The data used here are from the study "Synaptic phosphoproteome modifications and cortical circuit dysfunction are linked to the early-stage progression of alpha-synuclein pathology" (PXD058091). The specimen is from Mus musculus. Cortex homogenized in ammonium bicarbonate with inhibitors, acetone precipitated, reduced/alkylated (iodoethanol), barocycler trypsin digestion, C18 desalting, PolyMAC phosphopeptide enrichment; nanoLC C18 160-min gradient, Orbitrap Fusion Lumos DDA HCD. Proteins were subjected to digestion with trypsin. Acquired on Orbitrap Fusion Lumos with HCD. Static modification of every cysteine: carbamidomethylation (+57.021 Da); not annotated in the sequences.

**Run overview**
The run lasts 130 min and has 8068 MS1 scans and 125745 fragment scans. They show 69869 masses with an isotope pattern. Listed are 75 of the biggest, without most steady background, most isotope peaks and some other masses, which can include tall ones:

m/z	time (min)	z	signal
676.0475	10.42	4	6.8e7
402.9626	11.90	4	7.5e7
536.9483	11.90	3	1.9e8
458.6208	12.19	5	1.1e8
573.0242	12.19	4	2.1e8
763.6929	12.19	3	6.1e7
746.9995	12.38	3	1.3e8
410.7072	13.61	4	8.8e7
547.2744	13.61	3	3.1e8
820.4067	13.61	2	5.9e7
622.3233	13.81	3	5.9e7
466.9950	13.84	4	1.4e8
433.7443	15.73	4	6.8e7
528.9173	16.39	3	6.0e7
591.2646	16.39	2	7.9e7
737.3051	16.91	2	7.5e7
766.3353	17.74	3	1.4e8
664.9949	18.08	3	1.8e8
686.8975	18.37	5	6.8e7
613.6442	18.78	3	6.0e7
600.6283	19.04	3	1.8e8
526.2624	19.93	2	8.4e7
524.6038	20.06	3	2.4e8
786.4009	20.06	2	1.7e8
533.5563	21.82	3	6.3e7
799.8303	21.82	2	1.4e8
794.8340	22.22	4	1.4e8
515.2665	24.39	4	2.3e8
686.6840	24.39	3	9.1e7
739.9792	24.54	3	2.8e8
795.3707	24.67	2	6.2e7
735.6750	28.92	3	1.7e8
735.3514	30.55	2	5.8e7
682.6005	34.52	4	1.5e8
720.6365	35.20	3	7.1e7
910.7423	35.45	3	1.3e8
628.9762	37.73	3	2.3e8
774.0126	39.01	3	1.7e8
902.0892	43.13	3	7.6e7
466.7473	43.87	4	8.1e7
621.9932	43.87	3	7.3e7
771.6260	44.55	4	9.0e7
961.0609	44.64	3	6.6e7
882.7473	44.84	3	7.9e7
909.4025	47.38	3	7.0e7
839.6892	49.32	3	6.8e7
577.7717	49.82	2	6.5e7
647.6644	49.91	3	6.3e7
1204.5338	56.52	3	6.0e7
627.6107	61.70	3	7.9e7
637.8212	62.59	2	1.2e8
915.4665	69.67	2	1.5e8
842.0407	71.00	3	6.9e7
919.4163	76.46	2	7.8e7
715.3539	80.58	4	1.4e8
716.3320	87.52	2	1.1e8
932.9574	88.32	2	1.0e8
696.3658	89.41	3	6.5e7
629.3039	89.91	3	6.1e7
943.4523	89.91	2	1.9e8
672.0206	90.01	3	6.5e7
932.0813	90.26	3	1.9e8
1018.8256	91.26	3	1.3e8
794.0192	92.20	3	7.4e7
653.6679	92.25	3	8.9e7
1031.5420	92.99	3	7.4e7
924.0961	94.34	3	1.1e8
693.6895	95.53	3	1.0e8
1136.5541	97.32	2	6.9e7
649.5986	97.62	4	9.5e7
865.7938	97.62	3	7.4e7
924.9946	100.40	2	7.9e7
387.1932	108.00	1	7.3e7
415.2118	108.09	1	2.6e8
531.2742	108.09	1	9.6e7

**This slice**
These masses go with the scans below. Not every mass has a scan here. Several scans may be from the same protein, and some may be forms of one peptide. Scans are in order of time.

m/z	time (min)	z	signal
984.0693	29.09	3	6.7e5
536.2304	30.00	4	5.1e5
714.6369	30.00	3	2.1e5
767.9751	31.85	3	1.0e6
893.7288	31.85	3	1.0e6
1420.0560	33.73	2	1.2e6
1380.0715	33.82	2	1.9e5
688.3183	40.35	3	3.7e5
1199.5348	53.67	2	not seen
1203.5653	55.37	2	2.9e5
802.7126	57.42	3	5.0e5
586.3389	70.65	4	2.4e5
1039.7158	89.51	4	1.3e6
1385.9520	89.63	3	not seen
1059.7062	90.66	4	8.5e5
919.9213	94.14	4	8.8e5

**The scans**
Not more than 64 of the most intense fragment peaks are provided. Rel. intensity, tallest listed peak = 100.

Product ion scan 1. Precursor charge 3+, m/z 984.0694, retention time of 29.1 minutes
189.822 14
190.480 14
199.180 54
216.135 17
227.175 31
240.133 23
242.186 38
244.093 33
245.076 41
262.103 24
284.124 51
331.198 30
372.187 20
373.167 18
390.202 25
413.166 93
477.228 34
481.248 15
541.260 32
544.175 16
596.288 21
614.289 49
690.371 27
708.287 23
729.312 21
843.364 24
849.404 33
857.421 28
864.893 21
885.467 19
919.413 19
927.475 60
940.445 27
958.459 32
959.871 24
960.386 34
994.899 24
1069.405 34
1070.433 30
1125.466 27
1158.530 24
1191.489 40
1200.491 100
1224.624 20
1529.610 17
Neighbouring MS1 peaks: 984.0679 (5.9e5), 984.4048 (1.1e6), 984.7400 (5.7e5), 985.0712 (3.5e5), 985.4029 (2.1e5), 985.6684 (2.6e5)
Likeliest peptide: LLKPGEEPS[+79.9663]EYT[+79.9663]DEEDTKDHSKQD (very weak); or LLKPGEEPS[+79.9663]EY[+79.9663]TDEEDTKDHSKQD (very weak); or LLKPGEEPS[+79.9663]EYTDEEDT[+79.9663]KDHSKQD (very weak); or LLKPGEEPSEY[+79.9663]T[+79.9663]DEEDTKDHSKQD (very weak)
Too few site-determining ions to place the modification firmly.
Protein: Membrane-associated progesterone receptor component 2 (Pgrmc2, Q80UU9)
Assignments, assuming the first:
413.166  int(PGEE)
199.180  a2
284.124  int(PGE)
614.289  y5
245.076  y2-NH3
477.228  y4
244.093  y2-H2O
958.459  y8
227.175  b2
857.421  y7
940.445  y8-H2O
390.202  y3
262.103  y2
729.312  y6
596.288  y5-H2O
372.187  y3-H2O
373.167  y3-NH3
1529.610  y13-H3PO4
481.248  int(HSKQ)

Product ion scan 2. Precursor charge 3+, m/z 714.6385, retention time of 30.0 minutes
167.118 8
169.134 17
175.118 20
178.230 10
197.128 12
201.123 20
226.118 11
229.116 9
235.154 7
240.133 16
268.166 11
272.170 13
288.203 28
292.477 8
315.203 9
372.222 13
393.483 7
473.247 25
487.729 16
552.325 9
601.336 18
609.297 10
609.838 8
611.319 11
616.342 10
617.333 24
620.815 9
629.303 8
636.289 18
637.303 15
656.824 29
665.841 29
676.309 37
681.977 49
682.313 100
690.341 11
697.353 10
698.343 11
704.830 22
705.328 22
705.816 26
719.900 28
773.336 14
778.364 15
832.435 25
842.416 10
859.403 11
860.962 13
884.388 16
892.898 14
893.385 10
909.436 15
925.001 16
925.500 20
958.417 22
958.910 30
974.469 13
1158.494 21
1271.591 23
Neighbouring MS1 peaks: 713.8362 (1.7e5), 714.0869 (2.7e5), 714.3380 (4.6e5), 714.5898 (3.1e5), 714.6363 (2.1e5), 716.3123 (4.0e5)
Likeliest peptide: KMNDFHIS[+79.9663]DDEEKNSPR (very strong)
Protein: Microtubule-associated protein 9 (Map9, Q3TRR0)
Assignments:
682.313  prec-H3PO4³⁺ iso1
681.977  prec-H3PO4³⁺
473.247  y4
1271.591  y11-H3PO4
705.328  y12-H3PO4²⁺ iso1
704.830  y12-H3PO4²⁺
958.417  y16-H3PO4²⁺
1158.494  y10-H3PO4
175.118  y1
601.336  y5
636.289  b5
487.729  y8²⁺
778.364  y13-H3PO4²⁺
773.336  b6
892.898  y15-H3PO4²⁺
272.170  y2

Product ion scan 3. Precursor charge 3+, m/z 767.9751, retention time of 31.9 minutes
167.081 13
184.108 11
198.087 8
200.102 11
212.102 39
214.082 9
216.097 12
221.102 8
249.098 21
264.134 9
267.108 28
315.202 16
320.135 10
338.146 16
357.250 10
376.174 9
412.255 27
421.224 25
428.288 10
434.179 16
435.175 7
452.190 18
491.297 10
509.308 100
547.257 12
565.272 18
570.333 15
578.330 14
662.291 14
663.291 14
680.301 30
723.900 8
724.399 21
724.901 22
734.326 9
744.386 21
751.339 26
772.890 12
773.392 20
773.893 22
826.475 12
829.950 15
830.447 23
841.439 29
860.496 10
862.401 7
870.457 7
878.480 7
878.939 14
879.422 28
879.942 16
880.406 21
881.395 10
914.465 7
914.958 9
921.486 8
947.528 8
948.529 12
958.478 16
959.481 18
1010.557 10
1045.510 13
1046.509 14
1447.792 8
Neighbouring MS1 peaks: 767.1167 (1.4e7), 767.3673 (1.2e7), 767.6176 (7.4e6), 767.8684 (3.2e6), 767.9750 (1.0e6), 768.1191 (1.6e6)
Likeliest peptide: SGSEDEMKDADES[+79.9663]PGSGDAPLK (very weak); or S[+79.9663]GSEDEMKDADESPGSGDAPLK (very weak); or SGS[+79.9663]EDEMKDADESPGSGDAPLK (very weak)
Too few site-determining ions to place the modification firmly.
Protein: Calmegin (Clgn, P52194), if the peptide is right
Assignments, assuming the first:
841.439  y9
421.224  y9²⁺
744.386  y8
428.288  y4
357.250  y3
214.082  b3-H2O

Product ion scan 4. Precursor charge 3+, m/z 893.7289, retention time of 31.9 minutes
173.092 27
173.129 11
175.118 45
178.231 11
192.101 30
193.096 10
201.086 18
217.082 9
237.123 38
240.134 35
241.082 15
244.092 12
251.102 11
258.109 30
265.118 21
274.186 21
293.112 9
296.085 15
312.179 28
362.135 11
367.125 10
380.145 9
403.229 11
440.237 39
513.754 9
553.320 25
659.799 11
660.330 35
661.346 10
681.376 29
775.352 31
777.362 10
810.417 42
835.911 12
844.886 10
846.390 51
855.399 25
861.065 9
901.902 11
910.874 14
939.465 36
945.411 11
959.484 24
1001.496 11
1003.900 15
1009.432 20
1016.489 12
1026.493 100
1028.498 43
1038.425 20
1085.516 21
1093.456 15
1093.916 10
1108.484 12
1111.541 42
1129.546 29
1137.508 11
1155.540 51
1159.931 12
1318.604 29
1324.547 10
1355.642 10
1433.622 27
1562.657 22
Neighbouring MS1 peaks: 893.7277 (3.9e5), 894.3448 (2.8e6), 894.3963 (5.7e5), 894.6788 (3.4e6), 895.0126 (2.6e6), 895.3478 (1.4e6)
Likeliest peptide: AEGYEKTDDVSEKTS[+79.9663]LADQEEVR (strong)
Protein: Phospholipid-transporting ATPase IA (Atp8a1, P70704)
Assignments:
846.390  y7
175.118  y1
1028.498  y9-H3PO4
660.330  y5
775.352  y6
258.109  b3
1129.546  y10-H3PO4
173.092  a2
959.484  y8
274.186  y2
201.086  b2
1016.489  y18-H3PO4²⁺
1108.484  b10
403.229  y3
777.362  b14²⁺
1324.547  b12
1355.642  y11
861.065  prec-H3PO4³⁺

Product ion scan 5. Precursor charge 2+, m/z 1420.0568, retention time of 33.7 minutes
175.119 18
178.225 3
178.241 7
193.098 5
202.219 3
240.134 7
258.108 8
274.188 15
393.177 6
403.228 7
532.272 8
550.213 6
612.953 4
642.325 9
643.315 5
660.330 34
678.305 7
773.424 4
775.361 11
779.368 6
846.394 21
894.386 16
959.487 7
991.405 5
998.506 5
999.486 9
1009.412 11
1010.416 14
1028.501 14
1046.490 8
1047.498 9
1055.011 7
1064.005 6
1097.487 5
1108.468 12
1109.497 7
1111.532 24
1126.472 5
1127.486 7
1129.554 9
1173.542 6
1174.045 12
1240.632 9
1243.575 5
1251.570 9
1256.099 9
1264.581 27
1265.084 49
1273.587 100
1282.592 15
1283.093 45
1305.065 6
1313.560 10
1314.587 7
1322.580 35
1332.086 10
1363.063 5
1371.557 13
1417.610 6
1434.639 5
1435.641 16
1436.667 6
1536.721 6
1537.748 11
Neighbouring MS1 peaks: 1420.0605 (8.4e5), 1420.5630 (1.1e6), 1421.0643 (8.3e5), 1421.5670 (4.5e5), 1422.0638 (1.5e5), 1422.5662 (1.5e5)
Relative to scan 4, the neutral mass is about 159.93 Da heavier. Recurring here: that scan's b10, y1, y2, y3, y5, y6, y7 and y8.
Likeliest peptide: AEGYEKTDDVS[+79.9663]EKT[+79.9663]S[+79.9663]LADQEEVR (moderate)
Protein: Phospholipid-transporting ATPase IA (Atp8a1, P70704), if the peptide is right
Assignments:
660.330  y5
846.394  y7
175.119  y1
894.386  b8
274.188  y2
1028.501  y9-H3PO4
1010.416  b9 iso1
1108.468  b10
1009.412  b9
775.361  y6
642.325  y5-H2O
532.272  y4
258.108  b3
403.228  y3
678.305  b6
959.487  y8
779.368  b7
550.213  b5
643.315  y5-NH3
991.405  b9-H2O
1126.472  y9
1434.639  b13-H3PO4

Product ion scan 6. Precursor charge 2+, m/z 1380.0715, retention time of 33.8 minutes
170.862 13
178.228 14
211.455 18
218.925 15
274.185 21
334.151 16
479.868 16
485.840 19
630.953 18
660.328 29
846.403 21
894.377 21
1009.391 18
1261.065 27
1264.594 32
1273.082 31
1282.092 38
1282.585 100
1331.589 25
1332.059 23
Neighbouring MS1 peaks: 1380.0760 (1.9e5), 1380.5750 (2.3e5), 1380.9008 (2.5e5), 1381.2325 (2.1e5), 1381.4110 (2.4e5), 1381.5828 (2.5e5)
Likeliest peptide: AEGYEKTDDVS[+79.9663]EKTS[+79.9663]LADQEEVR (very weak); or AEGYEKTDDVS[+79.9663]EKT[+79.9663]SLADQEEVR (very weak); or AEGYEKTDDVSEKT[+79.9663]S[+79.9663]LADQEEVR (very weak)
Too few site-determining ions to place the modification firmly.
Protein: Phospholipid-transporting ATPase IA (Atp8a1, P70704), if the peptide is right
Assignments, assuming the first:
660.328  y5
274.185  y2
846.403  y7
894.377  b8
1009.391  b9

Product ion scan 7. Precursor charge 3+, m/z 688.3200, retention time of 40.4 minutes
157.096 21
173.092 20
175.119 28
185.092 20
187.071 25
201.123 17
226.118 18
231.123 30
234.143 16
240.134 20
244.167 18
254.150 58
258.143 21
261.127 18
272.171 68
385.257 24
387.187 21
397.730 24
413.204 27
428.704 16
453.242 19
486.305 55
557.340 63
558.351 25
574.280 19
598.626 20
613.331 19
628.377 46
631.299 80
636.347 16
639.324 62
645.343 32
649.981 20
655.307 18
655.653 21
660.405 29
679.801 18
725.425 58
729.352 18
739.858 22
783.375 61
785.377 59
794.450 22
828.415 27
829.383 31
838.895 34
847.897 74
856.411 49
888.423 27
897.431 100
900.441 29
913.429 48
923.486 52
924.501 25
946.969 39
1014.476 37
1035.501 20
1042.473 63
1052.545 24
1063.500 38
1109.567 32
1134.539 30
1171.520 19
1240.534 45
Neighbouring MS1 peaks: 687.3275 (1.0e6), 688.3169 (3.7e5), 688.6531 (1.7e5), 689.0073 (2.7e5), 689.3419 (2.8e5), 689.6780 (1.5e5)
Likeliest peptide: RGLCSGPGAGEES[+79.9663]PAATLPR (very strong)
Protein: Membrane-associated progesterone receptor component 2 (Pgrmc2, Q80UU9)
Assignments:
631.299  b6
272.171  y2
557.340  y5
1042.473  b11
785.377  b8
725.425  y7
486.305  y4
923.486  y9-H3PO4
856.411  b9
913.429  b10
628.377  y6
1240.534  b13-H3PO4
1014.476  a11
1109.567  y11-H3PO4
175.119  y1
828.415  a9
187.071  int(GE)
385.257  y3
397.730  y8-H3PO4²⁺
1052.545  y10-H3PO4
794.450  y8-H3PO4
739.858  y16-H3PO4²⁺
655.653  prec-H3PO4³⁺
173.092  int(AT)
240.134  int(PAA)
1171.520  b12
574.280  b5
226.118  int(PGA)
428.704  b9²⁺

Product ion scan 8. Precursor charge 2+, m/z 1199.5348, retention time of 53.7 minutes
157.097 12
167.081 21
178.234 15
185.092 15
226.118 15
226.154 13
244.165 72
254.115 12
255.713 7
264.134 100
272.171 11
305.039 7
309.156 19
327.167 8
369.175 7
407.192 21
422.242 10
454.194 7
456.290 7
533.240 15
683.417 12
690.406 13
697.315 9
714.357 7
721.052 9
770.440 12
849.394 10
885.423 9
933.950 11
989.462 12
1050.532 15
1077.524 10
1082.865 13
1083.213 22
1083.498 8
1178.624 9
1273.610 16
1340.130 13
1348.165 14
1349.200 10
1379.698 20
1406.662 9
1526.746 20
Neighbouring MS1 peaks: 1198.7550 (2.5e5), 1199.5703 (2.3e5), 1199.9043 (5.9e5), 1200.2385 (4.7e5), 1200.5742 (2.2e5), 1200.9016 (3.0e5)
Likeliest peptide: APGTPAPVQEENDSTAFMET[+79.9663]PK as its M+1 isotope (weak)
Protein: Proliferation marker protein Ki-67 (Mki67, E9PVX6), if the peptide is right
Assignments:
244.165  y2
309.156  b4-H2O
226.118  b3
226.154  y2-H2O
1077.524  b11
327.167  b4

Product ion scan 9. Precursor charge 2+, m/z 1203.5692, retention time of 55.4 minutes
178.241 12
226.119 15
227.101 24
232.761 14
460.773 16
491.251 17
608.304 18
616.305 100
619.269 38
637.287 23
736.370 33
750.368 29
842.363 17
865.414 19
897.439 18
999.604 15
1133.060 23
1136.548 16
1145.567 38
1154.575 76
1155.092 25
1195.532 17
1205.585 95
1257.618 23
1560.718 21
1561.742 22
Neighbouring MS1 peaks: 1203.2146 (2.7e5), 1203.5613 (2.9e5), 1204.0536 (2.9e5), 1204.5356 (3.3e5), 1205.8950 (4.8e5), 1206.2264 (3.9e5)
Likeliest peptide: ETDKYIKEFGSLPTT[+79.9663]PSEQR (moderate); or ETDKYIKEFGSLPT[+79.9663]TPSEQR (very weak)
Too few site-determining ions to place the modification firmly.
Protein: Syntaxin-7 (Stx7, O70439)
Assignments, assuming the first:
616.305  y5
1154.575  b9
619.269  b5-H2O
750.368  b6
637.287  b5
897.439  y8-H3PO4
1195.532  y10

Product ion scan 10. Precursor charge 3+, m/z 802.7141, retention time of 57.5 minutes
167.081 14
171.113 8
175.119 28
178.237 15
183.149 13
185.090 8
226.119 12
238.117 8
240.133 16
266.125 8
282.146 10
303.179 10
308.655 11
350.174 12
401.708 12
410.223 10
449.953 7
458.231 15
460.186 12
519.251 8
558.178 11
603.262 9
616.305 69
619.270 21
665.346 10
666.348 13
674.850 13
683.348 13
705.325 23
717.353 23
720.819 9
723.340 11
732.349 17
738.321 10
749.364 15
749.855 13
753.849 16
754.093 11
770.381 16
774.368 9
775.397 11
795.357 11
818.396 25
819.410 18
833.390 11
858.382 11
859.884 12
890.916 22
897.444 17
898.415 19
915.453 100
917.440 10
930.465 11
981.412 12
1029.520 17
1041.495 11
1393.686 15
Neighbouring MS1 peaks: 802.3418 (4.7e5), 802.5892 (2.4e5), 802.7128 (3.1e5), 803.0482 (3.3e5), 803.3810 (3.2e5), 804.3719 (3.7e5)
Likeliest peptide: ETDKYIKEFGS[+79.9663]LPTTPSEQR (weak); or ET[+79.9663]DKYIKEFGSLPTTPSEQR (weak)
Too few site-determining ions to place the modification firmly.
Protein: Syntaxin-7 (Stx7, O70439)
Assignments, assuming the first:
915.453  y8
616.305  y5
175.119  y1
818.396  y7
717.353  y6
619.270  b5-H2O
732.349  b6-H2O
897.444  y8-H2O
1393.686  b12-H3PO4
458.231  y8²⁺
167.081  int(PS-H2O)
350.174  y6-H2O²⁺
308.655  y5²⁺
303.179  y2
519.251  y4
185.090  int(PS)

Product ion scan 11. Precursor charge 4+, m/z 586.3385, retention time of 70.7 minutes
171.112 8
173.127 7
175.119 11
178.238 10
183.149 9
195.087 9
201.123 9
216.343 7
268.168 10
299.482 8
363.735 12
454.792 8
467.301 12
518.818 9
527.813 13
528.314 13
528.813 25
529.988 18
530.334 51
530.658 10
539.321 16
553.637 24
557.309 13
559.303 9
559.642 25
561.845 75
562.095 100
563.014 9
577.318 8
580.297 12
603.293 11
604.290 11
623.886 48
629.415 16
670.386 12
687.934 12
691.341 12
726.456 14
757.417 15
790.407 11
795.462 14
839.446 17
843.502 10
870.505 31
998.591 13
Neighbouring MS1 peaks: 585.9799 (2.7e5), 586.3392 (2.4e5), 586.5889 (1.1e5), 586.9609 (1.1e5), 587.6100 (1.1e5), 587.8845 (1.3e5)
Likeliest peptide: RTPTTLSIKPLGAIS[+79.9663]PVLNRK (very strong)
Protein: PDZ domain-containing protein 8 (Pdzd8, B9EJ80)
Assignments:
562.095  prec-H3PO4⁴⁺ iso1
561.845  prec-H3PO4⁴⁺
530.334  y4
623.886  y12-H3PO4²⁺
870.505  b8
629.415  y5
539.321  b10-H2O²⁺
757.417  b7
726.456  y6
557.309  b5
998.591  b9
363.735  y6²⁺
687.934  y13-H3PO4²⁺
670.386  b6
201.123  int(LS)
518.818  y10-H3PO4²⁺
559.303  y10-NH3²⁺
454.792  y8-H3PO4²⁺
171.112  int(LG)
173.127  int(LS-CO)

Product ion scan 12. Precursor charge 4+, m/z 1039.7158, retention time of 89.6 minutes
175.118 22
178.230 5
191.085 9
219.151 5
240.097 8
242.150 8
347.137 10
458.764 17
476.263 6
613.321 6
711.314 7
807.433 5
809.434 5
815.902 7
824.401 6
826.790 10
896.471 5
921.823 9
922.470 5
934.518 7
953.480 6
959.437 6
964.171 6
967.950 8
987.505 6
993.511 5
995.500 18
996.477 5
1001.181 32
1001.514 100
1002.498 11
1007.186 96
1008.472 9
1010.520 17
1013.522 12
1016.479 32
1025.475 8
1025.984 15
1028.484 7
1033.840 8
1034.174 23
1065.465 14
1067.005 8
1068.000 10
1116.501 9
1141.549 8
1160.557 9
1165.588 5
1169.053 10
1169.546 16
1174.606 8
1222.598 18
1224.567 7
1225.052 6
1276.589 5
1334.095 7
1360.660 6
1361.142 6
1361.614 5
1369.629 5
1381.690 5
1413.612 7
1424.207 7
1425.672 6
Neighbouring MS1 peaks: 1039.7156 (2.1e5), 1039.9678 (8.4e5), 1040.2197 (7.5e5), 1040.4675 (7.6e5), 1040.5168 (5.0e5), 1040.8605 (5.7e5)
Likeliest peptide: SMQFDDSIGVLQANSQGFTPPGMDRSS[+79.9663]PDNSPVHGMLR (moderate); or SMQFDDSIGVLQANSQGFTPPGMDRS[+79.9663]SPDNSPVHGMLR (very weak)
Too few site-determining ions to place the modification firmly.
Protein: Calcium-activated potassium channel subunit alpha-1 (Kcnma1, Q08460)
Assignments, assuming the first:
1016.479  y19-H3PO4²⁺
175.118  y1
1222.598  y11
1010.520  y9
1169.546  y22-H3PO4²⁺ iso1
1065.465  y19²⁺
347.137  b3
1169.053  y22-H3PO4²⁺
191.085  a2
1067.005  y20-H3PO4²⁺
967.950  y18-H3PO4²⁺
476.263  y4
613.321  y5
1276.589  y24-H3PO4²⁺
896.471  y8

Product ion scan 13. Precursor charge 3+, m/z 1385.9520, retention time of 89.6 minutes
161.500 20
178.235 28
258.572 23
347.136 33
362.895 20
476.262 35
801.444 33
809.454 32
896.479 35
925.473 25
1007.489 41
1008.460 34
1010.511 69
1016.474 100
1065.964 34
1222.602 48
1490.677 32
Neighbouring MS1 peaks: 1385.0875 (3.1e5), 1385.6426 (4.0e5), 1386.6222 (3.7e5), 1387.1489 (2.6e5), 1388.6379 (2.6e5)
Likeliest peptide: SMQFDDSIGVLQANSQGFTPPGMDRSS[+79.9663]PDNSPVHGMLR (weak)
Protein: Calcium-activated potassium channel subunit alpha-1 (Kcnma1, Q08460), if the peptide is right
Assignments:
1016.474  y19-H3PO4²⁺
1010.511  y9
1222.602  y11
476.262  y4
896.479  y8
347.136  b3
809.454  y7

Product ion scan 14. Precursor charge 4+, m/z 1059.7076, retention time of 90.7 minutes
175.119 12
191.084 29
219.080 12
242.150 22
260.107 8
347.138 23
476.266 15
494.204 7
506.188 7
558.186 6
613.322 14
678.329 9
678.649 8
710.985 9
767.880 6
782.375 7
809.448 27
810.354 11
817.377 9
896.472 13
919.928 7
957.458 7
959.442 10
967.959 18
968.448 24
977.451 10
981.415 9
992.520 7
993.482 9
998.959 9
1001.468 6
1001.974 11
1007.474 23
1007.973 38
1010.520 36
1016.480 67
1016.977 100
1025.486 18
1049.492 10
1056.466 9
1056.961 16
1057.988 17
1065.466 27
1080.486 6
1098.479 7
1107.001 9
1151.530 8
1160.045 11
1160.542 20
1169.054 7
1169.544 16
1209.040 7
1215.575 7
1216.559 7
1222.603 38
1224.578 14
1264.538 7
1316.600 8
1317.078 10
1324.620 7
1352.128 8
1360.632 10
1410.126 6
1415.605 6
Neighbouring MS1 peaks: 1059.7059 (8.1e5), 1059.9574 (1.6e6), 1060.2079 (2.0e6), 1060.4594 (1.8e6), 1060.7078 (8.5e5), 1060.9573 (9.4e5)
Likeliest peptide: SMQFDDSIGVLQANSQGFT[+79.9663]PPGMDRSS[+79.9663]PDNSPVHGMLR (very weak); or SMQFDDS[+79.9663]IGVLQANSQGFTPPGMDRSS[+79.9663]PDNSPVHGMLR (very weak); or SMQFDDSIGVLQANS[+79.9663]QGFTPPGMDRSS[+79.9663]PDNSPVHGMLR (very weak); or SMQFDDSIGVLQANSQGFT[+79.9663]PPGMDRS[+79.9663]SPDNSPVHGMLR (very weak)
Too few site-determining ions to place the modification firmly.
Protein: Calcium-activated potassium channel subunit alpha-1 (Kcnma1, Q08460), if the peptide is right
Assignments, assuming the first:
1016.977  y19-H3PO4²⁺ iso1
1016.480  y19-H3PO4²⁺
1222.603  y11
1010.520  y9
191.084  a2
809.448  y7
1065.466  y19²⁺
347.138  b3
242.150  int(LQ)
967.959  y18-H3PO4²⁺
1056.961  y19-NH3²⁺
476.266  y4
613.322  y5
896.472  y8
219.080  b2
175.119  y1
993.482  y9-NH3
1107.001  y20-H3PO4²⁺
1056.466  y19-H2O²⁺
981.415  b9
260.107  int(MQ)
506.188  int(QFDD)
992.520  y9-H2O
494.204  b4
1209.040  y22-H3PO4²⁺
767.880  y14-H3PO4²⁺
1415.605  b26-NH3²⁺

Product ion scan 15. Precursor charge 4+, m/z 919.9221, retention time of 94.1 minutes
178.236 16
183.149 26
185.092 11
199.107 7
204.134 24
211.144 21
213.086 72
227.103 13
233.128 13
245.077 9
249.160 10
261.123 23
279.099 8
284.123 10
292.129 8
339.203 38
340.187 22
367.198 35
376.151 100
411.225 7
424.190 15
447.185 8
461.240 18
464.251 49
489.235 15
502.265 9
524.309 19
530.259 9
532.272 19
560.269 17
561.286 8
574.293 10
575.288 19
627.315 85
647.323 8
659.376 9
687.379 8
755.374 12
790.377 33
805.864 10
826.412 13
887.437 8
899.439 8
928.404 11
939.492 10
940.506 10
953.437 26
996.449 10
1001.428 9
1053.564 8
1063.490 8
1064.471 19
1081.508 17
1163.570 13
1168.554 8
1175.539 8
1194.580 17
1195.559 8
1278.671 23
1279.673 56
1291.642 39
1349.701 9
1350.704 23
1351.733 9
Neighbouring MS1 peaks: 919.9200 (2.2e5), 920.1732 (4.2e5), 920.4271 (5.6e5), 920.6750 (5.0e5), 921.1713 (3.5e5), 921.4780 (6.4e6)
Likeliest peptide: DEDKDKVGNIEYFGMGGYYGFPLQYYPYYGK (strong)
Protein: Sodium/potassium-transporting ATPase subunit beta-1 (Atp1b1, P14094)
Assignments:
627.315  y5
1291.642  y10
339.203  int(PLQ)
367.198  y3
790.377  y6
953.437  y7
204.134  y2
1064.471  y8-NH3
1081.508  y8
1194.580  y9
424.190  int(YYP)
928.404  b17²⁺
805.864  b14²⁺
502.265  int(PLQY)
245.077  b2
530.259  y4
1001.428  b18-NH3²⁺

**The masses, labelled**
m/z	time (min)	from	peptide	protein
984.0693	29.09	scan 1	LLKPGEEPS[+79.9663]EYT[+79.9663]DEEDTKDHSKQD (site uncertain)	Pgrmc2
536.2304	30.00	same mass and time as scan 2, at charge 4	KMNDFHIS[+79.9663]DDEEKNSPR	Map9
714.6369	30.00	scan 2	KMNDFHIS[+79.9663]DDEEKNSPR	Map9
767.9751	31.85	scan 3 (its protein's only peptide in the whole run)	SGSEDEMKDADES[+79.9663]PGSGDAPLK (only a guess)	Clgn, if the peptide is right (rests on one peptide)
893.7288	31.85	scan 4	AEGYEKTDDVSEKTS[+79.9663]LADQEEVR	Atp8a1
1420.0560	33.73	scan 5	AEGYEKTDDVS[+79.9663]EKT[+79.9663]S[+79.9663]LADQEEVR (uncertain)	Atp8a1, if the peptide is right
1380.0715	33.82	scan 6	AEGYEKTDDVS[+79.9663]EKTS[+79.9663]LADQEEVR (only a guess)	Atp8a1, if the peptide is right
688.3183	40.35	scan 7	RGLCSGPGAGEES[+79.9663]PAATLPR	Pgrmc2
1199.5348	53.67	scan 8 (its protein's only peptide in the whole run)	APGTPAPVQEENDSTAFMET[+79.9663]PK as its M+1 isotope (uncertain)	Mki67, if the peptide is right (rests on one peptide)
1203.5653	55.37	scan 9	ETDKYIKEFGSLPTT[+79.9663]PSEQR (site uncertain)	Stx7
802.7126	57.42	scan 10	ETDKYIKEFGS[+79.9663]LPTTPSEQR (site uncertain)	Stx7
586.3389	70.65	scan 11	RTPTTLSIKPLGAIS[+79.9663]PVLNRK	Pdzd8
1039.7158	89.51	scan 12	SMQFDDSIGVLQANSQGFTPPGMDRSS[+79.9663]PDNSPVHGMLR (site uncertain)	Kcnma1
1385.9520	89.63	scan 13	SMQFDDSIGVLQANSQGFTPPGMDRSS[+79.9663]PDNSPVHGMLR (uncertain)	Kcnma1, if the peptide is right
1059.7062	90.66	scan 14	SMQFDDSIGVLQANSQGFT[+79.9663]PPGMDRSS[+79.9663]PDNSPVHGMLR (only a guess)	Kcnma1, if the peptide is right
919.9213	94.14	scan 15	DEDKDKVGNIEYFGMGGYYGFPLQYYPYYGK	Atp1b1

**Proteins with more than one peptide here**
- Scans 1 and 7: 2 peptides of Membrane-associated progesterone receptor component 2 (Pgrmc2, Q80UU9). These scans cover residues 72-91 and 194-217 of its 217 residues.